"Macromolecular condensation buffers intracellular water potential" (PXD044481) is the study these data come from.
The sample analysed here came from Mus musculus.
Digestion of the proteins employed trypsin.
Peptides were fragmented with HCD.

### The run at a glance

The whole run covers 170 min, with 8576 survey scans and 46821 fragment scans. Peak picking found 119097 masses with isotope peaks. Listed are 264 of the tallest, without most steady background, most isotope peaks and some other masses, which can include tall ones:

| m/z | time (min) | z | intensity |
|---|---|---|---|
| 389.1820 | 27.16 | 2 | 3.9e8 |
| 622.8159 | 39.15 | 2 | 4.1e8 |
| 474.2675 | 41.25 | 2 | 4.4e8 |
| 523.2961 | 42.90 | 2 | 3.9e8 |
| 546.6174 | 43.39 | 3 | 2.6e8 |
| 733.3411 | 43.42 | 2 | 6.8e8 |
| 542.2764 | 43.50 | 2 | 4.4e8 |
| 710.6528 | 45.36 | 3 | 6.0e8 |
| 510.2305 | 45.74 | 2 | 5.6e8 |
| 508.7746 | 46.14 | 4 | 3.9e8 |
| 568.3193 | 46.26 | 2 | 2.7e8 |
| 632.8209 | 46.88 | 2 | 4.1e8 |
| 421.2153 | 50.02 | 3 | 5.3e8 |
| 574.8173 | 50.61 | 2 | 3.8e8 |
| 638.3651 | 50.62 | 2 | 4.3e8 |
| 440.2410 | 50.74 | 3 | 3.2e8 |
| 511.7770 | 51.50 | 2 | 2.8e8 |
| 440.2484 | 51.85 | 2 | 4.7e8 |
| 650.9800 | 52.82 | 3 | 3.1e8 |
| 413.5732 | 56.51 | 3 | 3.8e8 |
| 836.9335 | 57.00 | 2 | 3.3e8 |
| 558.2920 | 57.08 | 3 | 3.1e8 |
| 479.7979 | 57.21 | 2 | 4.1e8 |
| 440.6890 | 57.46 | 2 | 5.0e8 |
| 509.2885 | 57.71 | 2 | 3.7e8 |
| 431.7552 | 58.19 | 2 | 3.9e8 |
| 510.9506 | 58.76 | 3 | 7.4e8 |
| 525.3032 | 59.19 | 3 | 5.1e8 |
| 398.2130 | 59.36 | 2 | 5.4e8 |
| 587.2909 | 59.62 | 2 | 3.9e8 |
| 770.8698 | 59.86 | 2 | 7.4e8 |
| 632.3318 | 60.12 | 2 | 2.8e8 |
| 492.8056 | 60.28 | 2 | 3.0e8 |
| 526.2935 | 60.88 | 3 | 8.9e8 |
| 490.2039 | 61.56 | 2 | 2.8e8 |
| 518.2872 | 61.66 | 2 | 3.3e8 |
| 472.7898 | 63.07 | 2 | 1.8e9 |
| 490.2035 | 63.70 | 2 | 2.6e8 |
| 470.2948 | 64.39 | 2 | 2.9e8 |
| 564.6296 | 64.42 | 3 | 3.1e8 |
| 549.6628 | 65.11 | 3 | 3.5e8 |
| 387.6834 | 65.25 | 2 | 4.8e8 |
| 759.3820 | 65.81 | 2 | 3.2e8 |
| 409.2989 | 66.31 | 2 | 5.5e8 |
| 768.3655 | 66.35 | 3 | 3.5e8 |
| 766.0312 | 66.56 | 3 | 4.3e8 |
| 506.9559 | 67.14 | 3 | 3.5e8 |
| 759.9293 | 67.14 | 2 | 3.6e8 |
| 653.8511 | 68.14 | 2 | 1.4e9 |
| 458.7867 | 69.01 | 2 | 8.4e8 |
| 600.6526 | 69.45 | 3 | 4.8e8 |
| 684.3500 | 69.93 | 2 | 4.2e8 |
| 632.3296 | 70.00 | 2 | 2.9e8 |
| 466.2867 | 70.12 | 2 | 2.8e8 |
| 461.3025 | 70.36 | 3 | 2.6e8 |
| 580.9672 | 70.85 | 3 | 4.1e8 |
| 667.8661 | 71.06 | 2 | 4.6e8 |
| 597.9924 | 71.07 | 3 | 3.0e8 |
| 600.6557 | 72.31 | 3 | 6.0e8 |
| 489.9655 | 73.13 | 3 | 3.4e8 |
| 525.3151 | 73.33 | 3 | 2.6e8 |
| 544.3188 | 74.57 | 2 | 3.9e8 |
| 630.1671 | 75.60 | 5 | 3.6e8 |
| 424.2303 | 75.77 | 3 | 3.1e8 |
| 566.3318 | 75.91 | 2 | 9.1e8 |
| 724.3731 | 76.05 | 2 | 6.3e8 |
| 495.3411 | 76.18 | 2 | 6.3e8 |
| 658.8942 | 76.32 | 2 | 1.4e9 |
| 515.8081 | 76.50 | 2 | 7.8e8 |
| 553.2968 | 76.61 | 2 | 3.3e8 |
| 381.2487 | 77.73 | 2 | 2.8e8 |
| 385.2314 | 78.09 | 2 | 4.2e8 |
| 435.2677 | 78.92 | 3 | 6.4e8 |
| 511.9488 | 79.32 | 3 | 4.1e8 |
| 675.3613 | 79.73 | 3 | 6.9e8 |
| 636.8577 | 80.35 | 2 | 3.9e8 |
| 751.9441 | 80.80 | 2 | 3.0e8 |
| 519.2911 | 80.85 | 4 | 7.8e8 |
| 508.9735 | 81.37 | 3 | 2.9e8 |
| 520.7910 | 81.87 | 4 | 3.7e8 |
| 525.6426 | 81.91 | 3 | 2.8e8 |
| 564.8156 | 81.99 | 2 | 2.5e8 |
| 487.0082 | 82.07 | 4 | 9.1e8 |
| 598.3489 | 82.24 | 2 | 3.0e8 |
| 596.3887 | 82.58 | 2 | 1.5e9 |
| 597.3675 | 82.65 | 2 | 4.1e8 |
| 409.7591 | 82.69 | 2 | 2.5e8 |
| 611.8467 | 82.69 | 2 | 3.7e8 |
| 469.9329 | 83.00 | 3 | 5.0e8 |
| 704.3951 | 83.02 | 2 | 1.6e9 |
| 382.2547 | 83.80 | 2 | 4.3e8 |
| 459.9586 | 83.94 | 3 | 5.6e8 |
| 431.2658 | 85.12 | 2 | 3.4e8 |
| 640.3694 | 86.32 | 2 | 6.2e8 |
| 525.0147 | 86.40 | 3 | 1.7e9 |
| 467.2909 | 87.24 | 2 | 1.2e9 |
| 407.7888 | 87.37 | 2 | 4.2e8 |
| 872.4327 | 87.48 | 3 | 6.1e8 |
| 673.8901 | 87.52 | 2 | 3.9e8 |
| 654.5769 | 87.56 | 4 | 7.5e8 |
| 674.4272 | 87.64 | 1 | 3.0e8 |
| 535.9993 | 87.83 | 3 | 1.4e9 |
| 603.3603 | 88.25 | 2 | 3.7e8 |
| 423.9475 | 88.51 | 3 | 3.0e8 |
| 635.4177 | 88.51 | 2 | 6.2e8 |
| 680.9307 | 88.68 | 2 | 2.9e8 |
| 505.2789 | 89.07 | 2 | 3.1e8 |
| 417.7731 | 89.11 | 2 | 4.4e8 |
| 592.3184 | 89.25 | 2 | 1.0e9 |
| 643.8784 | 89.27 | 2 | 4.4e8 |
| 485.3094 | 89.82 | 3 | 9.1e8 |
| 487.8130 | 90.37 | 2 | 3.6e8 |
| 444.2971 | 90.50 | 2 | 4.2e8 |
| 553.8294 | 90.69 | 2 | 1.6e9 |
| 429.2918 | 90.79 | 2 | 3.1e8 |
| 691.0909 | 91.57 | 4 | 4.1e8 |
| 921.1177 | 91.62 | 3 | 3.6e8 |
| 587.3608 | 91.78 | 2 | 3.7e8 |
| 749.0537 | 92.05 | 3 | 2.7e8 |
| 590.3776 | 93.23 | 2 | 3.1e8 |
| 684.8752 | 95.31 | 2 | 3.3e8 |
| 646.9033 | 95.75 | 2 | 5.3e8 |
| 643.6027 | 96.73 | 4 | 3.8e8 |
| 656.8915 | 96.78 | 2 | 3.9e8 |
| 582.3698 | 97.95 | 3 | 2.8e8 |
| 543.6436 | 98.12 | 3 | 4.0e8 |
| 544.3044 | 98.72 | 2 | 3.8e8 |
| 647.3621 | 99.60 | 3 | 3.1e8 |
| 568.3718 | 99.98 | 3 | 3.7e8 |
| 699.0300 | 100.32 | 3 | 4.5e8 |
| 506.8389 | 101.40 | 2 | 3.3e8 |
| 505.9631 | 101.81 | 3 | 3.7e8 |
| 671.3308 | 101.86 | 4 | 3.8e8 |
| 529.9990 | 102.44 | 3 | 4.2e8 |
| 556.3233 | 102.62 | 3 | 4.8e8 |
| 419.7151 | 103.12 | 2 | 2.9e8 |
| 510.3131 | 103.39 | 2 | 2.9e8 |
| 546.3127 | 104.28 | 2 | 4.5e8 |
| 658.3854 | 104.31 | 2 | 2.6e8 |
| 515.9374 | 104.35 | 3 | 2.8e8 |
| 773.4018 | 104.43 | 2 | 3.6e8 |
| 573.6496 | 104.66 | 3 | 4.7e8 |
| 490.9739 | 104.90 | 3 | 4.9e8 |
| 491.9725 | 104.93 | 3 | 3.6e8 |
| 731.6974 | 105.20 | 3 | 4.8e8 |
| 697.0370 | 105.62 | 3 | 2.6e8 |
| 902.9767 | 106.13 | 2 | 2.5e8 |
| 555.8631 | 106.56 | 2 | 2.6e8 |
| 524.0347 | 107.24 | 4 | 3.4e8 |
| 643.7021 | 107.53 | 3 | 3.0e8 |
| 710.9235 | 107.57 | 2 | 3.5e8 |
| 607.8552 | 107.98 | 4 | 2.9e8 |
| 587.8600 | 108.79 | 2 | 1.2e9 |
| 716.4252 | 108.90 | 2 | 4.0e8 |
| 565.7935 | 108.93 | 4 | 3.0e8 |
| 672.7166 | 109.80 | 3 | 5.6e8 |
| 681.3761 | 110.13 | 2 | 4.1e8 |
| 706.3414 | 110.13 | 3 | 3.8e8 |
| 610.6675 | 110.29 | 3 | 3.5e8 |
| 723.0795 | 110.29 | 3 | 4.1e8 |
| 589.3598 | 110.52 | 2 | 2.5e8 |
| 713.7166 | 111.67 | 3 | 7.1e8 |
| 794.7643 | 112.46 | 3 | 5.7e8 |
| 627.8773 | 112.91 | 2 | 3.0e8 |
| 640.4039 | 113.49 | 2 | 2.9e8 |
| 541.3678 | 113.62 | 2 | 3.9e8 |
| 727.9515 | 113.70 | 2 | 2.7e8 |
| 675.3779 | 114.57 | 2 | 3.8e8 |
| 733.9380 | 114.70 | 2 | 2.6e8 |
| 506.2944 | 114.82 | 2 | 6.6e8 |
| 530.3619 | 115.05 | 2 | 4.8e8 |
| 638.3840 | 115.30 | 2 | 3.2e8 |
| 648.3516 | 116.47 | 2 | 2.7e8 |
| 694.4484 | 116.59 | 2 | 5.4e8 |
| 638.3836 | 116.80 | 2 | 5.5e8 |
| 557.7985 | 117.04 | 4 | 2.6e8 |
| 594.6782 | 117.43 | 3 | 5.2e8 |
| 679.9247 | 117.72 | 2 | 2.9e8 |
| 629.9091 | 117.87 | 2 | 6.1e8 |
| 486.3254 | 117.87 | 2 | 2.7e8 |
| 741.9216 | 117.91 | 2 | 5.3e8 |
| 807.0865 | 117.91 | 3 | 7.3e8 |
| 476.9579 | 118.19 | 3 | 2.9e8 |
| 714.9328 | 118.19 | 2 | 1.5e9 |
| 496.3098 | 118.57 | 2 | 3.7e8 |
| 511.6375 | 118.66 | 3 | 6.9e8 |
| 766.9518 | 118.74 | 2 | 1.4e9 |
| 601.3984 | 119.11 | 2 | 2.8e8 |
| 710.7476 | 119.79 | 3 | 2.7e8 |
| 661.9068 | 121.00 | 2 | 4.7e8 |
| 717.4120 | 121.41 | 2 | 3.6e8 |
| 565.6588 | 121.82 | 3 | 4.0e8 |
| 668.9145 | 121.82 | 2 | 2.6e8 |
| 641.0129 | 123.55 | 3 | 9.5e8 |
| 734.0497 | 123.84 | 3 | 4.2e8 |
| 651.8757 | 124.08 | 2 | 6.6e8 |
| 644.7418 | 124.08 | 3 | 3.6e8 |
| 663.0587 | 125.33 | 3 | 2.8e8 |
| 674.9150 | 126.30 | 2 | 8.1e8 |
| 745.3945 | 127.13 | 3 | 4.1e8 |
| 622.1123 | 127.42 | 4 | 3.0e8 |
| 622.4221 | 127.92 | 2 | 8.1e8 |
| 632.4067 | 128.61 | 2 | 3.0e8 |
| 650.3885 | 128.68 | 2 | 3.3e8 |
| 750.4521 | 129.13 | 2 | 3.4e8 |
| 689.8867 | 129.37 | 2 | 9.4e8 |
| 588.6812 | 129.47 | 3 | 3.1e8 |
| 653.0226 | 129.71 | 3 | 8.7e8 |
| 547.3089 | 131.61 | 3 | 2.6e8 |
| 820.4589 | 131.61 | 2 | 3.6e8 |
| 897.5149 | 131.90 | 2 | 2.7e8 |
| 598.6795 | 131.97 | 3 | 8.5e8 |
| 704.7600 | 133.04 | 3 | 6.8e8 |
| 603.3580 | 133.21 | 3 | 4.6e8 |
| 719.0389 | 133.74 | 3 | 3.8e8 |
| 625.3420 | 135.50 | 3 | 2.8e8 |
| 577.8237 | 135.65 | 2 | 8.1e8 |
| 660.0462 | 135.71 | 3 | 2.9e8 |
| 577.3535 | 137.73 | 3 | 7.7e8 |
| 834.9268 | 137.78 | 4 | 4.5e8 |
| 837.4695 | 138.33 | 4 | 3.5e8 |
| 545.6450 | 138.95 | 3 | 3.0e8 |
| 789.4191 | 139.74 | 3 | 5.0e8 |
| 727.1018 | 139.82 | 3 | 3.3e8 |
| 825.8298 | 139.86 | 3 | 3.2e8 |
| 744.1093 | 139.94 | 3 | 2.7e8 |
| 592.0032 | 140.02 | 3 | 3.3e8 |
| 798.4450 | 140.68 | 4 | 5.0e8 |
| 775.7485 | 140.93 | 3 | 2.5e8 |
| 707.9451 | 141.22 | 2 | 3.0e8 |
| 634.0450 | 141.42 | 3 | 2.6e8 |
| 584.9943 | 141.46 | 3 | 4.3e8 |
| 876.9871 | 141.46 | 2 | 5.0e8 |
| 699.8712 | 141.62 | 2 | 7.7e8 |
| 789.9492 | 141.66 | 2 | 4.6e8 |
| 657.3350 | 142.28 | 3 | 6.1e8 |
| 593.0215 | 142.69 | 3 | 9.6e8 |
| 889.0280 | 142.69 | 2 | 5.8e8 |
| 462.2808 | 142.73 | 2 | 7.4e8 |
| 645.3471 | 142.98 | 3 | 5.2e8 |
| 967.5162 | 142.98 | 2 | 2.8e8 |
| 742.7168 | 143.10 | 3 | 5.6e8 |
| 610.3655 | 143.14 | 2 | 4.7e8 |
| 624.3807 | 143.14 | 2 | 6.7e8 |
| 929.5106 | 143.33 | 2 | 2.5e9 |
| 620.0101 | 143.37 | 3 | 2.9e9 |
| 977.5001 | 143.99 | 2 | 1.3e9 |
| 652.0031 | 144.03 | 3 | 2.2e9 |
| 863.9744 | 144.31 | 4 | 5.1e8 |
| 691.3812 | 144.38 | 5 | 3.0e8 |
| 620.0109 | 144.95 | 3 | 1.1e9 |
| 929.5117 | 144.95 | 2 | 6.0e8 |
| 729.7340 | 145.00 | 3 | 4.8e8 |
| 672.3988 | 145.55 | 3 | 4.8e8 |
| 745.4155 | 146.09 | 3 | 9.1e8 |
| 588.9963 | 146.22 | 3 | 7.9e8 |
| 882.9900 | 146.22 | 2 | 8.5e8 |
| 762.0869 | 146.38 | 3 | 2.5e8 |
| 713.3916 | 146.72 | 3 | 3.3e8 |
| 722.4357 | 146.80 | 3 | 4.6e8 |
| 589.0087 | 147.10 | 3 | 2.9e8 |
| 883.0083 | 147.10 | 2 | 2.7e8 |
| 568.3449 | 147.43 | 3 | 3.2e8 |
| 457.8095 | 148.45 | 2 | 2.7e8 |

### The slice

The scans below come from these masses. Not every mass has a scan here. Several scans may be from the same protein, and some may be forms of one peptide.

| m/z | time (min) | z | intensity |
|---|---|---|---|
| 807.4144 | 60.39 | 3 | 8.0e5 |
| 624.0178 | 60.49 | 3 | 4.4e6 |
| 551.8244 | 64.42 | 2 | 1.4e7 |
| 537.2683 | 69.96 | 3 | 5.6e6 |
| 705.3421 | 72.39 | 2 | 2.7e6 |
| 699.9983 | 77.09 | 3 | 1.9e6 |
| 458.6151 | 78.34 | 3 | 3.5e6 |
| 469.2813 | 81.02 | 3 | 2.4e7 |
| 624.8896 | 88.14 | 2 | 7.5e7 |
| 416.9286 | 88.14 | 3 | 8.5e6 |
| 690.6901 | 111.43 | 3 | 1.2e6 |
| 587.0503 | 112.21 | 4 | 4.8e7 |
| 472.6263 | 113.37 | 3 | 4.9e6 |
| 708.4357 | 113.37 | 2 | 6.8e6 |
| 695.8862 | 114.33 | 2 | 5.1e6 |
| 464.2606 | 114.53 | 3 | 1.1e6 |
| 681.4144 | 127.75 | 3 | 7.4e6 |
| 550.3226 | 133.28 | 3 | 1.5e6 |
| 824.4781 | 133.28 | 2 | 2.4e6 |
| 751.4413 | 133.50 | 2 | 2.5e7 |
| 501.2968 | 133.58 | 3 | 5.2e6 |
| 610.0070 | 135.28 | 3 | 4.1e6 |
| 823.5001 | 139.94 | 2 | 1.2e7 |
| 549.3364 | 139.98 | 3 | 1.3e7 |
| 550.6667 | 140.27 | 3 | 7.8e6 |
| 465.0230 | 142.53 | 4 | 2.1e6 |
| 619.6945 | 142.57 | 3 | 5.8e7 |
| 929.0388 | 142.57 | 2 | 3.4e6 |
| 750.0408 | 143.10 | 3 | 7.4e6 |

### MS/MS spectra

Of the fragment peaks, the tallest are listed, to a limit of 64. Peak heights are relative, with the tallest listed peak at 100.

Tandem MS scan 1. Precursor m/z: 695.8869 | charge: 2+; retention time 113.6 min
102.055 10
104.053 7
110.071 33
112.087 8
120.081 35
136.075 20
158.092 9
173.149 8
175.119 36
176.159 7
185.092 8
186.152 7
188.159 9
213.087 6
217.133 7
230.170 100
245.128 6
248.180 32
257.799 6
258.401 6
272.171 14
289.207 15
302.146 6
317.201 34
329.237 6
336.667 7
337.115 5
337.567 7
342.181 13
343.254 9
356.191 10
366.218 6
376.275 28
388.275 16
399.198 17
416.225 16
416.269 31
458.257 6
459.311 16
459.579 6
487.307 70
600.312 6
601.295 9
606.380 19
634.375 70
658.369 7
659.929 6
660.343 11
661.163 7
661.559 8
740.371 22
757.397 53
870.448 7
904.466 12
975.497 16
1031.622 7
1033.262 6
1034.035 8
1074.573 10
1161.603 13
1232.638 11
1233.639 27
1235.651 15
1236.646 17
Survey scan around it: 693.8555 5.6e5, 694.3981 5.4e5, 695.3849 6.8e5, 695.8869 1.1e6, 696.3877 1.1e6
Peak annotations: {"175.119": "y1", "416.225": "y4", "660.343": "y6", "757.397": "y7", "904.466": "y8", "975.497": "y9", "1074.573": "y10", "317.201": "b1", "416.269": "b2", "487.307": "b3", "634.375": "b4", "158.092": "y1-NH3", "302.146": "y3-NH3", "399.198": "y4-NH3", "740.371": "y7-NH3", "289.207": "a1", "388.275": "a2", "459.311": "a3", "606.380": "a4", "185.092": "int PS", "217.133": "int FP-CO", "245.128": "int FP", "342.181": "int FPP", "112.087": "R-NH3 immonium", "120.081": "F immonium", "230.170": "tag ion"}
Proposed peptides:
- (+229.16)-SVAFPPFPSGR	99%
Protein: Core histone macro-H2A.2 (Macroh2a2, Q8CCK0)

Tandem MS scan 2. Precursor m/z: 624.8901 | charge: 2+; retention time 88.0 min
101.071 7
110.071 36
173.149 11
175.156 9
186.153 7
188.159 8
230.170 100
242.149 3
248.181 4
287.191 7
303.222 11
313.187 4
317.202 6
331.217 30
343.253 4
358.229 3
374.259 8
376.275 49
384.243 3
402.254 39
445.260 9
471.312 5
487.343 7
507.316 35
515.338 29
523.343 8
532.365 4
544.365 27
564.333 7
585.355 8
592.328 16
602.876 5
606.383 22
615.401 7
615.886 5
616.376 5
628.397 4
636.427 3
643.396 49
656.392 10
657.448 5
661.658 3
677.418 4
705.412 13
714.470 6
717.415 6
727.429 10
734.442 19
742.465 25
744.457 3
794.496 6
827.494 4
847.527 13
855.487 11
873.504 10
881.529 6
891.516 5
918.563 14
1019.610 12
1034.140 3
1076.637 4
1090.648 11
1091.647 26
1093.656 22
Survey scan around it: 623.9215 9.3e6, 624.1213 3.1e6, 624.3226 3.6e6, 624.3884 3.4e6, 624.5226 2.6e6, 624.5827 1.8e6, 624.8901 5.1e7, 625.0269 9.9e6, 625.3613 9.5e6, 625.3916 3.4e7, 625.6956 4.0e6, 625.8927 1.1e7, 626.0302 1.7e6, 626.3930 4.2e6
Peak annotations: {"376.275": "y1", "507.316": "y2", "606.383": "y3", "734.442": "y4", "847.527": "y5", "918.563": "y6", "331.217": "b1", "402.254": "b2", "515.338": "b3", "643.396": "b4", "742.465": "b5", "873.504": "b6", "717.415": "y4-NH3", "384.243": "b2-H2O", "855.487": "b6-H2O", "303.222": "a1", "374.259": "a2", "487.343": "a3", "615.401": "a4", "714.470": "a5", "615.886": "parent-H2O 2+", "616.376": "parent-NH3 2+", "242.149": "int LQ", "313.187": "int ALQ", "101.071": "Q immonium", "230.170": "tag ion"}
Proposed peptides:
- (+229.16)-TALQVMK(+229.16)	99%
Protein: Cyclin-dependent kinase 4 inhibitor C (Cdkn2c, Q60772)
Likely co-fragmented peptide: (+229.16)-LQNAAQHSGTLFK(+229.16), 3+, precursor 625.03. Ions: b2 471.312, y2 523.343, b3 585.355, y3 636.427, b4 656.392, b5 727.429, y5 794.496, y6 881.529

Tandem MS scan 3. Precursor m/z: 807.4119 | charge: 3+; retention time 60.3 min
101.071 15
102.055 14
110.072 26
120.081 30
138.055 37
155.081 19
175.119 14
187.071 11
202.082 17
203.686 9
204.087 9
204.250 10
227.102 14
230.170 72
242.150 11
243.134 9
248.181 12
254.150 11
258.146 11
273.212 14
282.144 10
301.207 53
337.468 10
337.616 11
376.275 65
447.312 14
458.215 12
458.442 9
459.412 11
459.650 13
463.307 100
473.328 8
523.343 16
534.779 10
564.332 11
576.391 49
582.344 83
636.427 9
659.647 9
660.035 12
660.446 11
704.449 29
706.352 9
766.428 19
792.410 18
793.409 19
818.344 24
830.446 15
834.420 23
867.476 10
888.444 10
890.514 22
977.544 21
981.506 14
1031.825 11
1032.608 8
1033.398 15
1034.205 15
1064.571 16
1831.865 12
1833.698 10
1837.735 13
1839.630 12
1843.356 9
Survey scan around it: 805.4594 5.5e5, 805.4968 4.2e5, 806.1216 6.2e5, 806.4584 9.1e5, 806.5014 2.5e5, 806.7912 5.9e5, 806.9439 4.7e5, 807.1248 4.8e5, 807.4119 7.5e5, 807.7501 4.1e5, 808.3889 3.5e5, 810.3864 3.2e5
Peak annotations: {"376.275": "y1", "463.307": "y2", "576.391": "y3", "704.449": "y4", "890.514": "y6", "977.544": "y7", "1064.571": "y8", "301.207": "b1", "582.344": "b4", "766.428": "b6", "867.476": "b7", "564.332": "b4-H2O", "273.212": "a1", "187.071": "int GE", "202.082": "int NS", "242.150": "int QL", "282.144": "int PPS", "101.071": "Q immonium", "102.055": "E immonium", "230.170": "tag ion"}
Proposed peptides:
- (+229.16)-APPSPSTNSSSNSSGEQLSK(+229.16)	99%
Protein: RNA-binding motif, single-stranded-interacting protein 3 (Rbms3, Q8BWL5)

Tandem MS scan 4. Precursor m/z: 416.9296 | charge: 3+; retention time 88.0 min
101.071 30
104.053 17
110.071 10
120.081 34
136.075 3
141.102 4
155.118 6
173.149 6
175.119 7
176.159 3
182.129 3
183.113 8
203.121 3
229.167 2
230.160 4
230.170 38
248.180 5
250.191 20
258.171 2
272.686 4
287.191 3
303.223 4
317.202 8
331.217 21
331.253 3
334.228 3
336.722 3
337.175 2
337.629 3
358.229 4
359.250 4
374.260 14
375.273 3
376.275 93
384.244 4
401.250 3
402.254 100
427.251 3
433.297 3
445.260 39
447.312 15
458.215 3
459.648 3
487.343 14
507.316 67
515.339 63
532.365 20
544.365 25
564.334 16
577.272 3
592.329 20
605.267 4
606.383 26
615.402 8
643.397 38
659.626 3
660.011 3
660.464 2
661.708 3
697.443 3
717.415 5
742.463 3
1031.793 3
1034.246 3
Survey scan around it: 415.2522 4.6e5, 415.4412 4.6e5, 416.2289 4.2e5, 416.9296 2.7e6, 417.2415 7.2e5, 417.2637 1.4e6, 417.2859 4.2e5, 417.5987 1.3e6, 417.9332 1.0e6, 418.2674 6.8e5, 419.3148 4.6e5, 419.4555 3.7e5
Same neutral mass as scan 2, at another charge and at about the same time. Recurring here: that scan's b1, b2, b3, b4, b5, y1, y2 and y3.
Peak annotations: {"376.275": "y1", "507.316": "y2", "606.383": "y3", "331.217": "b1", "402.254": "b2", "515.339": "b3", "643.397": "b4", "742.463": "b5", "359.250": "y1-NH3", "717.415": "y4-NH3", "384.244": "b2-H2O", "303.223": "a1", "374.260": "a2", "487.343": "a3", "615.402": "a4", "101.071": "Q immonium", "104.053": "M immonium", "230.170": "tag ion"}
Proposed peptides:
- (+229.16)-TALQVMK(+229.16)	99%
Protein: Cyclin-dependent kinase 4 inhibitor C (Cdkn2c, Q60772)

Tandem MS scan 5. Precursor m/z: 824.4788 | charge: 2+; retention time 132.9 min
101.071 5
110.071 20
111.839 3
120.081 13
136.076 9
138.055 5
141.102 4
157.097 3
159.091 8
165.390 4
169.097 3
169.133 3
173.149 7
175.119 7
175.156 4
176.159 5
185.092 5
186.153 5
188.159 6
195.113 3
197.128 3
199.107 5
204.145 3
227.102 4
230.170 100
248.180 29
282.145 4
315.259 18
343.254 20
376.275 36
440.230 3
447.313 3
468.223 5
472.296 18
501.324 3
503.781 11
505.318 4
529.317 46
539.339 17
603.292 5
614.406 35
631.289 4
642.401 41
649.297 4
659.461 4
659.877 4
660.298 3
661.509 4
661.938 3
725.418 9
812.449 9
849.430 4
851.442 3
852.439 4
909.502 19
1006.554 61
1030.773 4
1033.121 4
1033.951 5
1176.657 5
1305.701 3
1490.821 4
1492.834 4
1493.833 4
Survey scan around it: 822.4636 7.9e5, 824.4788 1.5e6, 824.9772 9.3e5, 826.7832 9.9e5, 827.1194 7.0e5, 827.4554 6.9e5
Peak annotations: {"376.275": "y1", "539.339": "y2", "725.418": "y3", "812.449": "y4", "909.502": "y5", "1006.554": "y6", "503.781": "y6 2+", "1176.657": "y8", "1305.701": "y9", "343.254": "b1", "472.296": "b2", "529.317": "b3", "642.401": "b4", "315.259": "a1", "501.324": "a3", "614.406": "a4", "157.097": "int PS-CO", "185.092": "int PS", "195.113": "int PP", "282.145": "int PPS", "468.223": "int PPSW", "631.289": "int PPSWY", "136.076": "Y immonium", "159.091": "W immonium", "230.170": "tag ion"}
Proposed peptides:
- (+229.16)-IEGLPPSWYK(+229.16)	99%
Protein: Polyglutamine-binding protein 1 (Pqbp1, Q91VJ5)

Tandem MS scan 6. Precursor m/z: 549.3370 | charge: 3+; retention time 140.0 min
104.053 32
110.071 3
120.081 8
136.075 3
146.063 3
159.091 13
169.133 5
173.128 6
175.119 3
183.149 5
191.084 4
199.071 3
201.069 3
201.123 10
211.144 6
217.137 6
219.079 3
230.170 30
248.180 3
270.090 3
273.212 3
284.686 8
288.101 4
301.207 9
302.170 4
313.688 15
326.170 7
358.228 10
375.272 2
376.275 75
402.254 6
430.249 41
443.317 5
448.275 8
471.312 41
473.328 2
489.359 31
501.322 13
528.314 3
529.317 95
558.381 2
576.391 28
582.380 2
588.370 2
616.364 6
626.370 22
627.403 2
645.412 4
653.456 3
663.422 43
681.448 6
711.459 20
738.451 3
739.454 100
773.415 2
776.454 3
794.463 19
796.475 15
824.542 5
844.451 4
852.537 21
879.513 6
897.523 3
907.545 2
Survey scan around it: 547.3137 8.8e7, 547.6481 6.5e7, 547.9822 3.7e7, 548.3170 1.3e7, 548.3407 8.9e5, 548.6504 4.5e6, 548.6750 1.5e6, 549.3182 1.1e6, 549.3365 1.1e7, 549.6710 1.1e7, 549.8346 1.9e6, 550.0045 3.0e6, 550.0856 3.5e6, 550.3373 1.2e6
Peak annotations: {"376.275": "y1", "489.359": "y2", "576.391": "y3", "663.422": "y4", "794.463": "y5", "907.545": "y6", "301.207": "b1", "430.249": "b2", "529.317": "b3", "626.370": "b4", "739.454": "b5", "852.537": "b6", "558.381": "y3-H2O", "645.412": "y4-H2O", "776.454": "y5-H2O", "273.212": "a1", "402.254": "a2", "501.322": "a3", "711.459": "a5", "824.542": "a6", "173.128": "int SI-CO", "183.149": "int PL-CO", "191.084": "int MS-CO", "201.069": "int MS-H2O", "201.123": "int SI", "211.144": "int PL", "219.079": "int MS", "326.170": "int EVP", "104.053": "M immonium", "230.170": "tag ion"}
Proposed peptides:
- (+229.16)-AEVPLIMSSIK(+229.16)	99%
Protein: Protein N-terminal asparagine amidohydrolase (Ntan1, Q64311)

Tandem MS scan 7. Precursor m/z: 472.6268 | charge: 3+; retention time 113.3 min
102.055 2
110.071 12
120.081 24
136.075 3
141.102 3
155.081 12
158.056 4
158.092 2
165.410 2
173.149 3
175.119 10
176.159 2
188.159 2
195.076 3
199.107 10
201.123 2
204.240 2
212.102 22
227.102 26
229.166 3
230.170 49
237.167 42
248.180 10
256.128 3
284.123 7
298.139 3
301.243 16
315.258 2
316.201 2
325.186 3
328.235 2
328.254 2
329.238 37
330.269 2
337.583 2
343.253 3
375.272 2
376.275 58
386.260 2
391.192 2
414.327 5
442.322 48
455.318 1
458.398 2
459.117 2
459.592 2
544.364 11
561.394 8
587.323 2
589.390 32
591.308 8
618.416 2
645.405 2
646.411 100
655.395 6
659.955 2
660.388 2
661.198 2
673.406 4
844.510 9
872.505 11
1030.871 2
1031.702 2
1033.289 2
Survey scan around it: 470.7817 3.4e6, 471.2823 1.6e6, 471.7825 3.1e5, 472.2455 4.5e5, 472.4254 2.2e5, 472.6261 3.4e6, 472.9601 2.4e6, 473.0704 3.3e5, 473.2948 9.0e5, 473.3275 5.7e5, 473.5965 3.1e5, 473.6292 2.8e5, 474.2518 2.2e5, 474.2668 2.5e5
Peak annotations: {"376.275": "y1", "237.167": "y2 2+", "544.364": "y3", "673.406": "y4", "329.238": "b1", "442.322": "b2", "589.390": "b3", "646.411": "b4", "872.505": "b6", "455.318": "y2-H2O", "655.395": "y4-H2O", "301.243": "a1", "414.327": "a2", "561.394": "a3", "618.416": "a4", "844.510": "a6", "155.081": "int GP", "199.107": "int PE-CO", "227.102": "int PE", "284.123": "int GPE", "298.139": "int PEA", "102.055": "E immonium", "120.081": "F immonium", "230.170": "tag ion"}
Proposed peptides:
- (+229.16)-VLFGPEAPK(+229.16)	99%
Protein: SWI/SNF-related matrix-associated actin-dependent regulator of chromatin subfamily A member 2 (Smarca2, Q6DIC0)

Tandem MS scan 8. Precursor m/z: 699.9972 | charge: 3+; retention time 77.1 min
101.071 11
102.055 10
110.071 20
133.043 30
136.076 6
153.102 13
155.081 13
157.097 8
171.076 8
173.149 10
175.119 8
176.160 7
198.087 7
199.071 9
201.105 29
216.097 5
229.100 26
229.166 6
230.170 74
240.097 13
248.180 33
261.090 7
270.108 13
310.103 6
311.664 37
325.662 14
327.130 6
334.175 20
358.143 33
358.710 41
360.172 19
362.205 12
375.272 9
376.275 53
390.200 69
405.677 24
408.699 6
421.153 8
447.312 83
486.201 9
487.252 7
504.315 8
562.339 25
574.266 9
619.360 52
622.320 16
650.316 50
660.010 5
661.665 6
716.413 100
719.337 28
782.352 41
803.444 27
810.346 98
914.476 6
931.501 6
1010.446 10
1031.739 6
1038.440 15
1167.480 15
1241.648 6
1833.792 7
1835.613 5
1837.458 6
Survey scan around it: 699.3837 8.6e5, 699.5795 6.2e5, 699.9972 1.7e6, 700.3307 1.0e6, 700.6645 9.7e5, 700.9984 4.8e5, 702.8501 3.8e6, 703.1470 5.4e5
Peak annotations: {"376.275": "y1", "447.312": "y2", "562.339": "y3", "619.360": "y4", "716.413": "y5", "358.710": "y5 2+", "803.444": "y6", "931.501": "y7", "390.200": "b1", "487.252": "b2", "650.316": "b3", "810.346": "b4", "1038.440": "b6", "1167.480": "b7", "914.476": "y7-NH3", "362.205": "a1", "622.320": "a3", "782.352": "a4", "1010.446": "a6", "155.081": "int PG", "198.087": "int QS-H2O", "201.105": "int PM-CO", "216.097": "int QS", "229.100": "int PM", "261.090": "int ME", "270.108": "int PGD", "358.143": "int PME", "421.153": "int PYC(+57.02)", "486.201": "int PMEQ", "101.071": "Q immonium", "102.055": "E immonium", "133.043": "C(cam) immonium", "136.076": "Y immonium", "230.170": "tag ion"}
Proposed peptides:
- (+229.16)-C(+57.02)PYC(+57.02)PMEQSPGDAK(+229.16)	99%
Protein: E3 ubiquitin-protein ligase RMND5A (Rmnd5a, Q80YQ8)

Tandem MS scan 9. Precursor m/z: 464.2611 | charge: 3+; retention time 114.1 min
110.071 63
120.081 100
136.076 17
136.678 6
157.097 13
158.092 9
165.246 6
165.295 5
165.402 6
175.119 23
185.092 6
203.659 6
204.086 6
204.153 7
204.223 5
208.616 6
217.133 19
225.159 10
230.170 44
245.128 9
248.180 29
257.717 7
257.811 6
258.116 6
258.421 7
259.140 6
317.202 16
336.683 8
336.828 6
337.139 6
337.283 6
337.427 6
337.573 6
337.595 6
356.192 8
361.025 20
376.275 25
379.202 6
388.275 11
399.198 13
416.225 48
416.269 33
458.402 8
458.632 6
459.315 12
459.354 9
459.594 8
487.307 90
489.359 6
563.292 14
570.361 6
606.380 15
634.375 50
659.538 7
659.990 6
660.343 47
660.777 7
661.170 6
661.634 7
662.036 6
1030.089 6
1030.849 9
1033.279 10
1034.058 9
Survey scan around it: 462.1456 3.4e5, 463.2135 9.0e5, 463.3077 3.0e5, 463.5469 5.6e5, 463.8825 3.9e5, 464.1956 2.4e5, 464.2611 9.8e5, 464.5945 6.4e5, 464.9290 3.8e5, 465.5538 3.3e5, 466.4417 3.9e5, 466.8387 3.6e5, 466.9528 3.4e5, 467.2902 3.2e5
The same neutral mass as scan 1, in a different charge state. The peaks in common include scan 1's b1, b2, b3, b4, y1, y4 and y6.
Peak annotations: {"175.119": "y1", "416.225": "y4", "208.616": "y4 2+", "563.292": "y5", "660.343": "y6", "379.202": "y7 2+", "317.202": "b1", "416.269": "b2", "487.307": "b3", "634.375": "b4", "158.092": "y1-NH3", "399.198": "y4-NH3", "388.275": "a2", "459.315": "a3", "606.380": "a4", "157.097": "int PS-CO", "185.092": "int PS", "217.133": "int FP-CO", "245.128": "int FP", "120.081": "F immonium", "230.170": "tag ion"}
Proposed peptides:
- (+229.16)-SVAFPPFPSGR	99%
Protein: Core histone macro-H2A.2 (Macroh2a2, Q8CCK0)

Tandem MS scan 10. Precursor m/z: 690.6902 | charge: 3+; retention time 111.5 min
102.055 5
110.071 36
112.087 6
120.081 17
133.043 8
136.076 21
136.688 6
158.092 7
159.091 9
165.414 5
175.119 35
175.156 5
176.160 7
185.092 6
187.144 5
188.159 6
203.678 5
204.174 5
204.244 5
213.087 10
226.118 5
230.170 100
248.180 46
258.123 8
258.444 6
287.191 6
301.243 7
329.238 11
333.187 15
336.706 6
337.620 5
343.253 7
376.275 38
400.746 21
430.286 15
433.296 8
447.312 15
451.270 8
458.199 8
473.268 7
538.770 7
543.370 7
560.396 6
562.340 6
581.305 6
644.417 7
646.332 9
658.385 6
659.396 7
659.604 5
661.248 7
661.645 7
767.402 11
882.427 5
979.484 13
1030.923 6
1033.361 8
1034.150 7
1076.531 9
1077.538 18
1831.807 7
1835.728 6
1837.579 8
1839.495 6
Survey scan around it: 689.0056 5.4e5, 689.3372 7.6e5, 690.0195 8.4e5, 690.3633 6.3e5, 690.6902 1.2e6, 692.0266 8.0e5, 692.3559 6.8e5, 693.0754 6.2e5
Peak annotations: nothing assigned
Proposed peptides: no peptide assigned

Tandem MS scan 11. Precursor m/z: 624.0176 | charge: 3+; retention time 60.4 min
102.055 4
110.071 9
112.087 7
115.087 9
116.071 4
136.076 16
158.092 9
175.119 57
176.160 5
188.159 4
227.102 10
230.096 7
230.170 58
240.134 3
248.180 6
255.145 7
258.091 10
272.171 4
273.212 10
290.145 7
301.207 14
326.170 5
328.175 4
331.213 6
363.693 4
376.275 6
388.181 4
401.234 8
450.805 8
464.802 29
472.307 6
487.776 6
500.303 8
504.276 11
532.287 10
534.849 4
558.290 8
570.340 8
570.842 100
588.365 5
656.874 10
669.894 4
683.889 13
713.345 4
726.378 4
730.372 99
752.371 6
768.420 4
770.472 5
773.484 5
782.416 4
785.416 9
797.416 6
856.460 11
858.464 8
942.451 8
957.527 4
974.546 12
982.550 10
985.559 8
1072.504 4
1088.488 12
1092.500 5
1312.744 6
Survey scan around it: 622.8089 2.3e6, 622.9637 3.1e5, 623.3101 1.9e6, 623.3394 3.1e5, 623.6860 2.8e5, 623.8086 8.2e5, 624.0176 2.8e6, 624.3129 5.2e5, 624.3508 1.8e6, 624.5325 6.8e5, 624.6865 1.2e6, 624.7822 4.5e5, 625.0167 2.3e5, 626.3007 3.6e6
Peak annotations: {"376.275": "y1", "331.213": "y3 2+", "974.546": "y6", "487.776": "y6 2+", "1312.744": "y10", "656.874": "y10 2+", "785.416": "y12 2+", "301.207": "b1", "558.290": "b3", "726.378": "b5", "797.416": "b6", "957.527": "y6-NH3", "273.212": "a1", "102.055": "E immonium", "112.087": "R-NH3 immonium", "230.170": "tag ion"}
Proposed peptides:
- (+229.16)-APC(+57.02)PAAVPSEERK(+229.16)	90%
Protein: Phosphopantothenoylcysteine decarboxylase (Ppcdc, Q8BZB2)

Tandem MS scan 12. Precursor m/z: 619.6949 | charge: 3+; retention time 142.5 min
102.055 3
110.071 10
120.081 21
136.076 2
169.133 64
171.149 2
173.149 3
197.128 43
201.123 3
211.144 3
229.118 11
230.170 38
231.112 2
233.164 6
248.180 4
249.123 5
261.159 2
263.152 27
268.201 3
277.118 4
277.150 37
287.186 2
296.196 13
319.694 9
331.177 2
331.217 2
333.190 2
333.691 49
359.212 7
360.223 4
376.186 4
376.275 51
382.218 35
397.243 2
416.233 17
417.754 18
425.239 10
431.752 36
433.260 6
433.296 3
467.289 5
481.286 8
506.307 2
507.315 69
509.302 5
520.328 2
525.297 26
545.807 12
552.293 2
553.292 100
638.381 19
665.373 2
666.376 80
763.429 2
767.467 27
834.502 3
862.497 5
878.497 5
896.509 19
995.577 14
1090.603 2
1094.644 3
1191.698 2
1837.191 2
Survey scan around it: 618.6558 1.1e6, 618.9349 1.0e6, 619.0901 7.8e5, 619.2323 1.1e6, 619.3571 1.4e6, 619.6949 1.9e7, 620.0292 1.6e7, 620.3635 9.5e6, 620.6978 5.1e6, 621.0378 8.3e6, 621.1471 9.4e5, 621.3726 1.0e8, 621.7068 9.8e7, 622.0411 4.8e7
Peak annotations: {"376.275": "y1", "507.315": "y2", "767.467": "y4", "896.509": "y5", "995.577": "y6", "1094.644": "y7", "1191.698": "y8", "359.212": "b1", "416.233": "b2", "553.292": "b3", "277.150": "b3 2+", "666.376": "b4", "333.691": "b4 2+", "763.429": "b5", "382.218": "b5 2+", "862.497": "b6", "431.752": "b6 2+", "481.286": "b7 2+", "1090.603": "b8", "545.807": "b8 2+", "878.497": "y5-H2O", "331.217": "a1", "525.297": "a3", "638.381": "a4", "834.502": "a6", "169.133": "int PV-CO", "197.128": "int PV", "201.123": "int VE-CO", "211.144": "int LP", "229.118": "int VE", "233.164": "int FL-CO", "249.123": "int EF-CO", "261.159": "int FL", "277.118": "int EF", "296.196": "int PVV", "376.186": "int VEF", "425.239": "int PVVE", "102.055": "E immonium", "110.071": "H immonium", "120.081": "F immonium", "230.170": "tag ion"}
Proposed peptides:
- (+229.16)-EGHLPVVEFLMK(+229.16)	99%
Protein: Cyclin-dependent kinase 4 inhibitor C (Cdkn2c, Q60772)

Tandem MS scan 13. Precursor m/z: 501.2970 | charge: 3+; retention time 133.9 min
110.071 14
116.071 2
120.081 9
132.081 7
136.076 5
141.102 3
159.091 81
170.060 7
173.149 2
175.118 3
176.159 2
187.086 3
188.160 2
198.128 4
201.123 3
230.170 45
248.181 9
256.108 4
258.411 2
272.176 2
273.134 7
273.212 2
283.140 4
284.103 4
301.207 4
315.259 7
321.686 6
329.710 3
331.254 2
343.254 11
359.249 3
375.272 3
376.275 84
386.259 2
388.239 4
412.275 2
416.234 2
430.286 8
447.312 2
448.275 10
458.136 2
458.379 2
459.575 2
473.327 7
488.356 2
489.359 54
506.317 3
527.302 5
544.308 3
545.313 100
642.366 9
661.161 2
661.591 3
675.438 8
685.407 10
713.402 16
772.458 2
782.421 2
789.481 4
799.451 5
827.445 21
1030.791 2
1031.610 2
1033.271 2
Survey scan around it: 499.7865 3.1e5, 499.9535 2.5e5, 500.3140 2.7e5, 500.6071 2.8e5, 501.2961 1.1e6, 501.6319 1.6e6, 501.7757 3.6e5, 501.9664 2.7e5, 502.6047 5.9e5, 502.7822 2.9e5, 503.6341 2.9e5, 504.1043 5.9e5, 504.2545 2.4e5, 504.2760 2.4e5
Peak annotations: {"376.275": "y1", "489.359": "y2", "675.438": "y3", "789.481": "y4", "343.254": "b1", "430.286": "b2", "545.313": "b3", "642.366": "b4", "713.402": "b5", "827.445": "b6", "359.249": "y1-NH3", "329.710": "y3-NH3 2+", "772.458": "y4-NH3", "412.275": "b2-H2O", "527.302": "b3-H2O", "315.259": "a1", "685.407": "a5", "799.451": "a6", "283.140": "int PAN", "159.091": "W immonium", "230.170": "tag ion"}
Proposed peptides:
- (+229.16)-LSDPANWLK(+229.16)	99%
Protein: Cadherin-2 (Cdh2, P15116)

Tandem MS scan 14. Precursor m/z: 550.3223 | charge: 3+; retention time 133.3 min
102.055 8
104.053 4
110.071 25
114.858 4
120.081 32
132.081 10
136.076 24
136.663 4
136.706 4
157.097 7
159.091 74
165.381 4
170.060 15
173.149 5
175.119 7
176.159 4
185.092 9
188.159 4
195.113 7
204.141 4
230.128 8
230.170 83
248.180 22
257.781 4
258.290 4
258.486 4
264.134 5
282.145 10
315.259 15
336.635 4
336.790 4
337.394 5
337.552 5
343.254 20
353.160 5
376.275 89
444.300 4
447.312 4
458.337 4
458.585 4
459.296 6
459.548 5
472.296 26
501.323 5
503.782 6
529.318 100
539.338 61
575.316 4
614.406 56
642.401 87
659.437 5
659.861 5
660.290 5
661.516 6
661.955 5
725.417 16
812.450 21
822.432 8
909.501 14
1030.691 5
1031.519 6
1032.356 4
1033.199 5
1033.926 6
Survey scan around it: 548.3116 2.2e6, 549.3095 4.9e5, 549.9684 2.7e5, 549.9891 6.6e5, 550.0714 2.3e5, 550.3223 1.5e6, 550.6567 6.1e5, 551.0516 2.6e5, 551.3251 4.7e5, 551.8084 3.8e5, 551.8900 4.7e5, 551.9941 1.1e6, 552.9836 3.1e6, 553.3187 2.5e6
Peak annotations: {"376.275": "y1", "539.338": "y2", "725.417": "y3", "812.450": "y4", "909.501": "y5", "503.782": "y6 2+", "343.254": "b1", "472.296": "b2", "529.318": "b3", "642.401": "b4", "315.259": "a1", "444.300": "a2", "501.323": "a3", "614.406": "a4", "157.097": "int PS-CO", "185.092": "int PS", "195.113": "int PP", "264.134": "int PPS-H2O", "282.145": "int PPS", "102.055": "E immonium", "136.076": "Y immonium", "159.091": "W immonium", "230.170": "tag ion"}
Proposed peptides:
- (+229.16)-IEGLPPSWYK(+229.16) with an M+1 precursor	99%
Protein: Polyglutamine-binding protein 1 (Pqbp1, Q91VJ5)

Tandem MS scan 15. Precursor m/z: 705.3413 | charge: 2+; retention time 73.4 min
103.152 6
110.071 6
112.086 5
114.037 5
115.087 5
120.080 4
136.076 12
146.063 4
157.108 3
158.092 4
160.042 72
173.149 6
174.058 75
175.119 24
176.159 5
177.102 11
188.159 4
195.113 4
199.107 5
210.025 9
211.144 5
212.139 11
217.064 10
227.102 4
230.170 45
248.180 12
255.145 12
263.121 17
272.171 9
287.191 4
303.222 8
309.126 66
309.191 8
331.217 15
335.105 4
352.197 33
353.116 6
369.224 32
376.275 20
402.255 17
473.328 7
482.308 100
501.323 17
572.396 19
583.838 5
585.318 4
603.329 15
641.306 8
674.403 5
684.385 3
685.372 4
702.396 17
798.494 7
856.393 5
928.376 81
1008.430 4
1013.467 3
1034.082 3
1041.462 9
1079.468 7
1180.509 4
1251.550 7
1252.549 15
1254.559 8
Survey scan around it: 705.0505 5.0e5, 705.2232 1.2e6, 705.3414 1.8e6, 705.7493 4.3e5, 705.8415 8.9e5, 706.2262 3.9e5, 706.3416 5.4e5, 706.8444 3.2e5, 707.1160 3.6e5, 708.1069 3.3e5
Peak annotations: {"175.119": "y1", "402.255": "y3", "331.217": "b1", "1008.430": "b6", "1079.468": "b7", "157.108": "y1-H2O", "158.092": "y1-NH3", "303.222": "a1", "112.086": "R-NH3 immonium", "230.170": "tag ion"}
Proposed peptides:
- (+229.16)-TVC(+57.02)EEC(+57.02)ARR	85%
Protein: E3 ubiquitin-protein ligase MIB2 (Mib2, Q8R516)

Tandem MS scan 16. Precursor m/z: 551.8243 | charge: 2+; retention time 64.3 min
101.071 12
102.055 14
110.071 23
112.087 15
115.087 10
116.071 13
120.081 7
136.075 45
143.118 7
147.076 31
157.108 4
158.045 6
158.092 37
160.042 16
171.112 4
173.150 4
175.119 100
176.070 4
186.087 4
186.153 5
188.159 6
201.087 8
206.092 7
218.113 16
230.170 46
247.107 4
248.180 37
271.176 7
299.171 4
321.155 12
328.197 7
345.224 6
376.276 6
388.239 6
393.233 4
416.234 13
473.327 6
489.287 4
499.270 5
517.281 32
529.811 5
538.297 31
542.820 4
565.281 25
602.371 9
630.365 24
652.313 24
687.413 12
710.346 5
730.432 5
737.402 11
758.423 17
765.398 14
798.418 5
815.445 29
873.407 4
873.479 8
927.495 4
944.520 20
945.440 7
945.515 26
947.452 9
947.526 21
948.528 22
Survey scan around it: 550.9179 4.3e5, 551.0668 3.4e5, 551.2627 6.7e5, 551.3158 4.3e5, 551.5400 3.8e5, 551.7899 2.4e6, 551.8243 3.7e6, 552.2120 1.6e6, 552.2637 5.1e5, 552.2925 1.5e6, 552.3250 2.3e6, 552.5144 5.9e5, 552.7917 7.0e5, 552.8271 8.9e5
Peak annotations: {"175.119": "y1", "345.224": "y3", "687.413": "y6", "416.234": "b2", "517.281": "b3", "630.365": "b4", "758.423": "b5", "815.445": "b6", "157.108": "y1-H2O", "158.092": "y1-NH3", "271.176": "y2-NH3", "328.197": "y3-NH3", "499.270": "b3-H2O", "798.418": "b6-NH3", "388.239": "a2", "489.287": "a3", "602.371": "a4", "730.432": "a5", "542.820": "parent-H2O 2+", "299.171": "int LQG", "101.071": "Q immonium", "102.055": "E immonium", "112.087": "R-NH3 immonium", "230.170": "tag ion"}
Proposed peptides:
- (+229.16)-GETLQGLR	99%
Protein: Translation initiation factor eIF2B subunit alpha (Eif2b1, Q99LC8)

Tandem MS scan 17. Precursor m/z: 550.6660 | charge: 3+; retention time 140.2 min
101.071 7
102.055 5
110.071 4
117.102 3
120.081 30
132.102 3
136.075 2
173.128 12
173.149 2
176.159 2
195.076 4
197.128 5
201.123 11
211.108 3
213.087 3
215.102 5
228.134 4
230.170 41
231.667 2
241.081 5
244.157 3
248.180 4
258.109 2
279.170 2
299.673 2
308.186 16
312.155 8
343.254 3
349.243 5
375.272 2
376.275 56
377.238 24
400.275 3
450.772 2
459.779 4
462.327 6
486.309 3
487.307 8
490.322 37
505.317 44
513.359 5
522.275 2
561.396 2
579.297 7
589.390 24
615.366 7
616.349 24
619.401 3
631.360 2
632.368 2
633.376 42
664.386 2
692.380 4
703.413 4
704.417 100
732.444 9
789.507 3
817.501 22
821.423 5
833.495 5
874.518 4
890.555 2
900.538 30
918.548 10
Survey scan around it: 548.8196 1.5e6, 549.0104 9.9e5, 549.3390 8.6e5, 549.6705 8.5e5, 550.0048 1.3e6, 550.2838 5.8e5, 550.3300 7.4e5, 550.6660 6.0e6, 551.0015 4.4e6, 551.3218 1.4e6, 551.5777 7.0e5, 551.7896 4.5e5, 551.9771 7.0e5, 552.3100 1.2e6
Peak annotations: {"376.275": "y1", "505.317": "y2", "633.376": "y3", "732.444": "y4", "833.495": "y5", "377.238": "b1", "490.322": "b2", "589.390": "b3", "704.417": "b4", "817.501": "b5", "918.548": "b6", "487.307": "y2-H2O", "244.157": "y2-H2O 2+", "615.366": "y3-H2O", "616.349": "y3-NH3", "308.186": "y3-H2O 2+", "900.538": "b6-H2O", "349.243": "a1", "462.327": "a2", "561.396": "a3", "789.507": "a5", "890.555": "a6", "173.128": "int TV-CO", "201.123": "int TV", "215.102": "int VD", "228.134": "int VQ", "258.109": "int QE", "101.071": "Q immonium", "102.055": "E immonium", "120.081": "F immonium", "230.170": "tag ion"}
Proposed peptides:
- (+229.16)-FIVDLTVQEK(+229.16)	99%
Protein: Eukaryotic translation elongation factor 1 epsilon-1 (Eef1e1, Q9D1M4)

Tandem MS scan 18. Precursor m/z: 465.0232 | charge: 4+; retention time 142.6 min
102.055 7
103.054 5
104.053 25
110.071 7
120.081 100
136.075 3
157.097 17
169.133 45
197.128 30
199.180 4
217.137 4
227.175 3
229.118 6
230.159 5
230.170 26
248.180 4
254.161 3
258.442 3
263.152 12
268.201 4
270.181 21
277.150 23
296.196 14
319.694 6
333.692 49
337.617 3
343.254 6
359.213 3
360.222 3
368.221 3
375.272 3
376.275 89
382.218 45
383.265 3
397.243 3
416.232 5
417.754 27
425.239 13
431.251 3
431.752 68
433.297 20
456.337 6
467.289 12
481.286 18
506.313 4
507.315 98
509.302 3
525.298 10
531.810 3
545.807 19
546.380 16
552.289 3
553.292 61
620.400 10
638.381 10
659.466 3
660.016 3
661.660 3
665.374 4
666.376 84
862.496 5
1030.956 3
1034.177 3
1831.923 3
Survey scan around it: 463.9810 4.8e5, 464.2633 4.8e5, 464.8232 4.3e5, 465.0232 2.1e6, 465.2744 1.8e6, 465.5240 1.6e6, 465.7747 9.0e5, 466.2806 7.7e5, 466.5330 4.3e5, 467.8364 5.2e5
Same neutral mass as scan 12, at another charge and at about the same time. The peaks in common include scan 12's b4 2+, b5 2+, b6, b6 2+, b7 2+, b8 2+, y1 and y2.
Peak annotations: {"376.275": "y1", "507.315": "y2", "254.161": "y2 2+", "620.400": "y3", "359.213": "b1", "416.232": "b2", "553.292": "b3", "277.150": "b3 2+", "666.376": "b4", "333.692": "b4 2+", "382.218": "b5 2+", "862.496": "b6", "431.752": "b6 2+", "481.286": "b7 2+", "545.807": "b8 2+", "525.298": "a3", "638.381": "a4", "169.133": "int PV-CO", "197.128": "int PV", "229.118": "int VE", "296.196": "int PVV", "425.239": "int PVVE", "102.055": "E immonium", "104.053": "M immonium", "110.071": "H immonium", "120.081": "F immonium", "230.170": "tag ion"}
Proposed peptides:
- (+229.16)-EGHLPVVEFLMK(+229.16)	99%
Protein: Cyclin-dependent kinase 4 inhibitor C (Cdkn2c, Q60772)

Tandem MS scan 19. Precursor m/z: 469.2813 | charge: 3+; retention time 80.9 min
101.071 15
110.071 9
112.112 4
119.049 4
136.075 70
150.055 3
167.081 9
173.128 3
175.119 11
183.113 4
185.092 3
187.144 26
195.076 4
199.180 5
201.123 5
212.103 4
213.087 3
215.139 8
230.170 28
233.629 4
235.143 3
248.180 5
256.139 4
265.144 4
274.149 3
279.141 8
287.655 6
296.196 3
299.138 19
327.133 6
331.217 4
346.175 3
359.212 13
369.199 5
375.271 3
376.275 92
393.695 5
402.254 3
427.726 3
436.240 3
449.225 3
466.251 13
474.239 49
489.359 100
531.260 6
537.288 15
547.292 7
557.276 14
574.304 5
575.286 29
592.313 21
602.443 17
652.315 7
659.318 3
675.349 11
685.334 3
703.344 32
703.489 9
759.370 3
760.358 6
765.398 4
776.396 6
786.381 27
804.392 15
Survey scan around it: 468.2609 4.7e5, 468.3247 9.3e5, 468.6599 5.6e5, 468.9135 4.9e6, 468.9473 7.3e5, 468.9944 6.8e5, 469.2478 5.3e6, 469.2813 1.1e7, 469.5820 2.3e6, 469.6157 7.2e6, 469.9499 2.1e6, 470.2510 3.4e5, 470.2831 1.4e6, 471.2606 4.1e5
Peak annotations: {"376.275": "y1", "489.359": "y2", "602.443": "y3", "703.489": "y4", "359.212": "b1", "474.239": "b2", "575.286": "b3", "703.344": "b4", "804.392": "b5", "557.276": "b3-H2O", "685.334": "b4-H2O", "786.381": "b5-H2O", "331.217": "a1", "547.292": "a3", "675.349": "a4", "776.396": "a5", "187.144": "int TL-CO", "215.139": "int TL", "101.071": "Q immonium", "230.170": "tag ion"}
Proposed peptides:
- (+229.16)-EDTQTLLK(+229.16)	99%
Protein: Eukaryotic translation elongation factor 1 epsilon-1 (Eef1e1, Q9D1M4)

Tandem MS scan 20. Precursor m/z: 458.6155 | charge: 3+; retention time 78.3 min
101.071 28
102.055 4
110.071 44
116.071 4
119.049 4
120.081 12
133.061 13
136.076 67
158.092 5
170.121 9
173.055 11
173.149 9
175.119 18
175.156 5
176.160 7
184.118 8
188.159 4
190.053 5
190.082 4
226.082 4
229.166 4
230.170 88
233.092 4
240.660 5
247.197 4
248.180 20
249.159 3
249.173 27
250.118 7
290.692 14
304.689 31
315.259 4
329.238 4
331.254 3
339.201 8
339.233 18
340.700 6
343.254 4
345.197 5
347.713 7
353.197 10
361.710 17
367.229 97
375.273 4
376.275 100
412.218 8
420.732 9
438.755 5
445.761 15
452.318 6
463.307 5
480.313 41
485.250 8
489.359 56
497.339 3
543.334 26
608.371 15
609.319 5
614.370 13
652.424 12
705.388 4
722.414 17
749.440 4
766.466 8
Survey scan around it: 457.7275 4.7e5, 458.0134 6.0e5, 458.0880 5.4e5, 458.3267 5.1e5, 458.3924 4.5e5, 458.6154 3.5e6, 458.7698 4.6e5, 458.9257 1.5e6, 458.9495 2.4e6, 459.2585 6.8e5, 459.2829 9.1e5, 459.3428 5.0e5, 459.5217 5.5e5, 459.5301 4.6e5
Peak annotations: {"376.275": "y1", "489.359": "y2", "652.424": "y3", "766.466": "y4", "367.229": "b1", "184.118": "b1 2+", "480.313": "b2", "240.660": "b2 2+", "608.371": "b3", "304.689": "b3 2+", "722.414": "b4", "361.710": "b4 2+", "749.440": "y4-NH3", "705.388": "b4-NH3", "353.197": "b4-NH3 2+", "339.233": "a1", "452.318": "a2", "101.071": "Q immonium", "110.071": "H immonium", "136.076": "Y immonium", "230.170": "tag ion"}
Proposed peptides:
- (+229.16)-HLQNYLK(+229.16)	99%
Protein: Cell growth regulator with EF hand domain protein 1 (Cgref1, Q8R1U2)

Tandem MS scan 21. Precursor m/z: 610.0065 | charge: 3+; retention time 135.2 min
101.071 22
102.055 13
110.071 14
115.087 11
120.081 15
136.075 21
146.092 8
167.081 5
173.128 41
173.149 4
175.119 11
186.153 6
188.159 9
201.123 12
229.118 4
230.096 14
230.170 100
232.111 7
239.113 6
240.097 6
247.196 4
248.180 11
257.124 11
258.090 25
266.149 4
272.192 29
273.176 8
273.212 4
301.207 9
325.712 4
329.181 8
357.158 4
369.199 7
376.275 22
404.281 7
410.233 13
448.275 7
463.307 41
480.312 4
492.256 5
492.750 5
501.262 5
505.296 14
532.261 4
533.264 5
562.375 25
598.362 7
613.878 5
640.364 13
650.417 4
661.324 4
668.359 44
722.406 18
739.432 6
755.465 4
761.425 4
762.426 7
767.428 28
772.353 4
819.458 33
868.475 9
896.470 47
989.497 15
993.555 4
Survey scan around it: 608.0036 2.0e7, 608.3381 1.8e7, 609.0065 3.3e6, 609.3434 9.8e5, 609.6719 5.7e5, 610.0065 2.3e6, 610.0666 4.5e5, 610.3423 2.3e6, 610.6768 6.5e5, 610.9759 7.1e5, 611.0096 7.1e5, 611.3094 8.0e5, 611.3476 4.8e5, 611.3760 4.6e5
Peak annotations: {"376.275": "y1", "463.307": "y2", "562.375": "y3", "722.406": "y4", "819.458": "y5", "410.233": "y5 2+", "301.207": "b1", "448.275": "b2", "505.296": "b3", "668.359": "b4", "767.428": "b5", "896.470": "b6", "273.176": "y3-NH3 2+", "273.212": "a1", "640.364": "a4", "739.432": "a5", "868.475": "a6", "201.123": "int VE-CO", "229.118": "int VE", "230.096": "int PC(+57.02)-CO", "258.090": "int PC(+57.02)", "357.158": "int PC(+57.02)V", "102.055": "E immonium", "120.081": "F immonium", "136.075": "Y immonium", "230.170": "tag ion"}
Proposed peptides:
- (+229.16)-AFGYVEIPC(+57.02)VSK(+229.16)	99%
Protein: Phosphopantothenoylcysteine decarboxylase (Ppcdc, Q8BZB2)

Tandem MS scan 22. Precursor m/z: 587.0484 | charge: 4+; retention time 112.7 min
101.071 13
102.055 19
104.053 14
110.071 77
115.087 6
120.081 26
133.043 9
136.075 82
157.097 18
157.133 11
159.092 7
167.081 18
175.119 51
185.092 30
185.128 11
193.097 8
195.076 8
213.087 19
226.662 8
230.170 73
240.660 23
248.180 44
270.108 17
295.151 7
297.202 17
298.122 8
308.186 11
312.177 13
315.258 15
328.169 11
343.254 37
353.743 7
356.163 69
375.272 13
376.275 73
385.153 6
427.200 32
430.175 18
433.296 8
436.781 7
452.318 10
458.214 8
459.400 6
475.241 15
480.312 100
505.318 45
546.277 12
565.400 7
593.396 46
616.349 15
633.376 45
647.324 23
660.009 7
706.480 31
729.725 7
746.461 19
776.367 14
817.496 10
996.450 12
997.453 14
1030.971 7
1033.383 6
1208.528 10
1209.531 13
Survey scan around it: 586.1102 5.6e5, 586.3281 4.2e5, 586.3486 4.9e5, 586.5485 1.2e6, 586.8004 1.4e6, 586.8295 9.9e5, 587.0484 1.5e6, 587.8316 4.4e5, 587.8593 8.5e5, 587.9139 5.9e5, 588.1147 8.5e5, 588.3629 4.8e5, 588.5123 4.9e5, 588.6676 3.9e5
Peak annotations: nothing assigned
Proposed peptides: no reliable match

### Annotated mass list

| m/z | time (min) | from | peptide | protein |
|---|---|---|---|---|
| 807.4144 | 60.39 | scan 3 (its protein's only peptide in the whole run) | (+229.16)-APPSPSTNSSSNSSGEQLSK(+229.16) | Rbms3 (rests on one peptide) |
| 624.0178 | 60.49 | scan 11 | (+229.16)-APC(+57.02)PAAVPSEERK(+229.16) | Ppcdc |
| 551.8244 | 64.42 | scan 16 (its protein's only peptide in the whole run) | (+229.16)-GETLQGLR | Eif2b1 (rests on one peptide) |
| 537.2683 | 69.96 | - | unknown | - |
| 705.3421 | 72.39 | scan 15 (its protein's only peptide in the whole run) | (+229.16)-TVC(+57.02)EEC(+57.02)ARR | Mib2 (rests on one peptide) |
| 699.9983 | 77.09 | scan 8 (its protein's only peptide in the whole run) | (+229.16)-C(+57.02)PYC(+57.02)PMEQSPGDAK(+229.16) | Rmnd5a (rests on one peptide) |
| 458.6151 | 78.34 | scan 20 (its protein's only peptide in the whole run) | (+229.16)-HLQNYLK(+229.16) | Cgref1 (rests on one peptide) |
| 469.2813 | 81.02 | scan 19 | (+229.16)-EDTQTLLK(+229.16) | Eef1e1 |
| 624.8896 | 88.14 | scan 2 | (+229.16)-TALQVMK(+229.16) | Cdkn2c |
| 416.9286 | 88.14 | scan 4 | (+229.16)-TALQVMK(+229.16) | Cdkn2c |
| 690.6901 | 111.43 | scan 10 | unknown | - |
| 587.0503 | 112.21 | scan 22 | unknown | - |
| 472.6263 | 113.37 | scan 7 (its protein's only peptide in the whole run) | (+229.16)-VLFGPEAPK(+229.16) | Smarca2 (rests on one peptide) |
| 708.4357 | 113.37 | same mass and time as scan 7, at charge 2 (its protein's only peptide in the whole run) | (+229.16)-VLFGPEAPK(+229.16) | Smarca2 (rests on one peptide) |
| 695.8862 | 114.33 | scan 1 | (+229.16)-SVAFPPFPSGR | Macroh2a2 |
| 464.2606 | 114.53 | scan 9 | (+229.16)-SVAFPPFPSGR | Macroh2a2 |
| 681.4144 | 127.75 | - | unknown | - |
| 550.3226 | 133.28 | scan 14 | (+229.16)-IEGLPPSWYK(+229.16) with an M+1 precursor | Pqbp1 |
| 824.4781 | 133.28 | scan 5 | (+229.16)-IEGLPPSWYK(+229.16) | Pqbp1 |
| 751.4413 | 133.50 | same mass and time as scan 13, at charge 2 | (+229.16)-LSDPANWLK(+229.16) | Cdh2 |
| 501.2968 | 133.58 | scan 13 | (+229.16)-LSDPANWLK(+229.16) | Cdh2 |
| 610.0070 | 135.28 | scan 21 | (+229.16)-AFGYVEIPC(+57.02)VSK(+229.16) | Ppcdc |
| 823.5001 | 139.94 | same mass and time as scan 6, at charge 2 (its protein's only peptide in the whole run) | (+229.16)-AEVPLIMSSIK(+229.16) | Ntan1 (rests on one peptide) |
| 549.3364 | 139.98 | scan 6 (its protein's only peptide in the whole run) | (+229.16)-AEVPLIMSSIK(+229.16) | Ntan1 (rests on one peptide) |
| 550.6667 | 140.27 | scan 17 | (+229.16)-FIVDLTVQEK(+229.16) | Eef1e1 |
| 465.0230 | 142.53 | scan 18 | (+229.16)-EGHLPVVEFLMK(+229.16) | Cdkn2c |
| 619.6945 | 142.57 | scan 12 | (+229.16)-EGHLPVVEFLMK(+229.16) | Cdkn2c |
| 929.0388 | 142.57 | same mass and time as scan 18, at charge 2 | (+229.16)-EGHLPVVEFLMK(+229.16) | Cdkn2c |
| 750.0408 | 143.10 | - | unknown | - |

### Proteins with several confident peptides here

- Scans 2, 4, 12 and 18: 2 peptides of Cyclin-dependent kinase 4 inhibitor C (Cdkn2c, Q60772). These scans cover residues 40-46 and 113-124 of its 168 residues.
- Scans 11 and 21: 2 peptides of Phosphopantothenoylcysteine decarboxylase (Ppcdc, Q8BZB2). These scans cover residues 5-17 and 158-169 of its 204 residues.
- Scans 17 and 19: 2 peptides of Eukaryotic translation elongation factor 1 epsilon-1 (Eef1e1, Q9D1M4). These scans cover residues 89-96 and 127-136 of its 174 residues.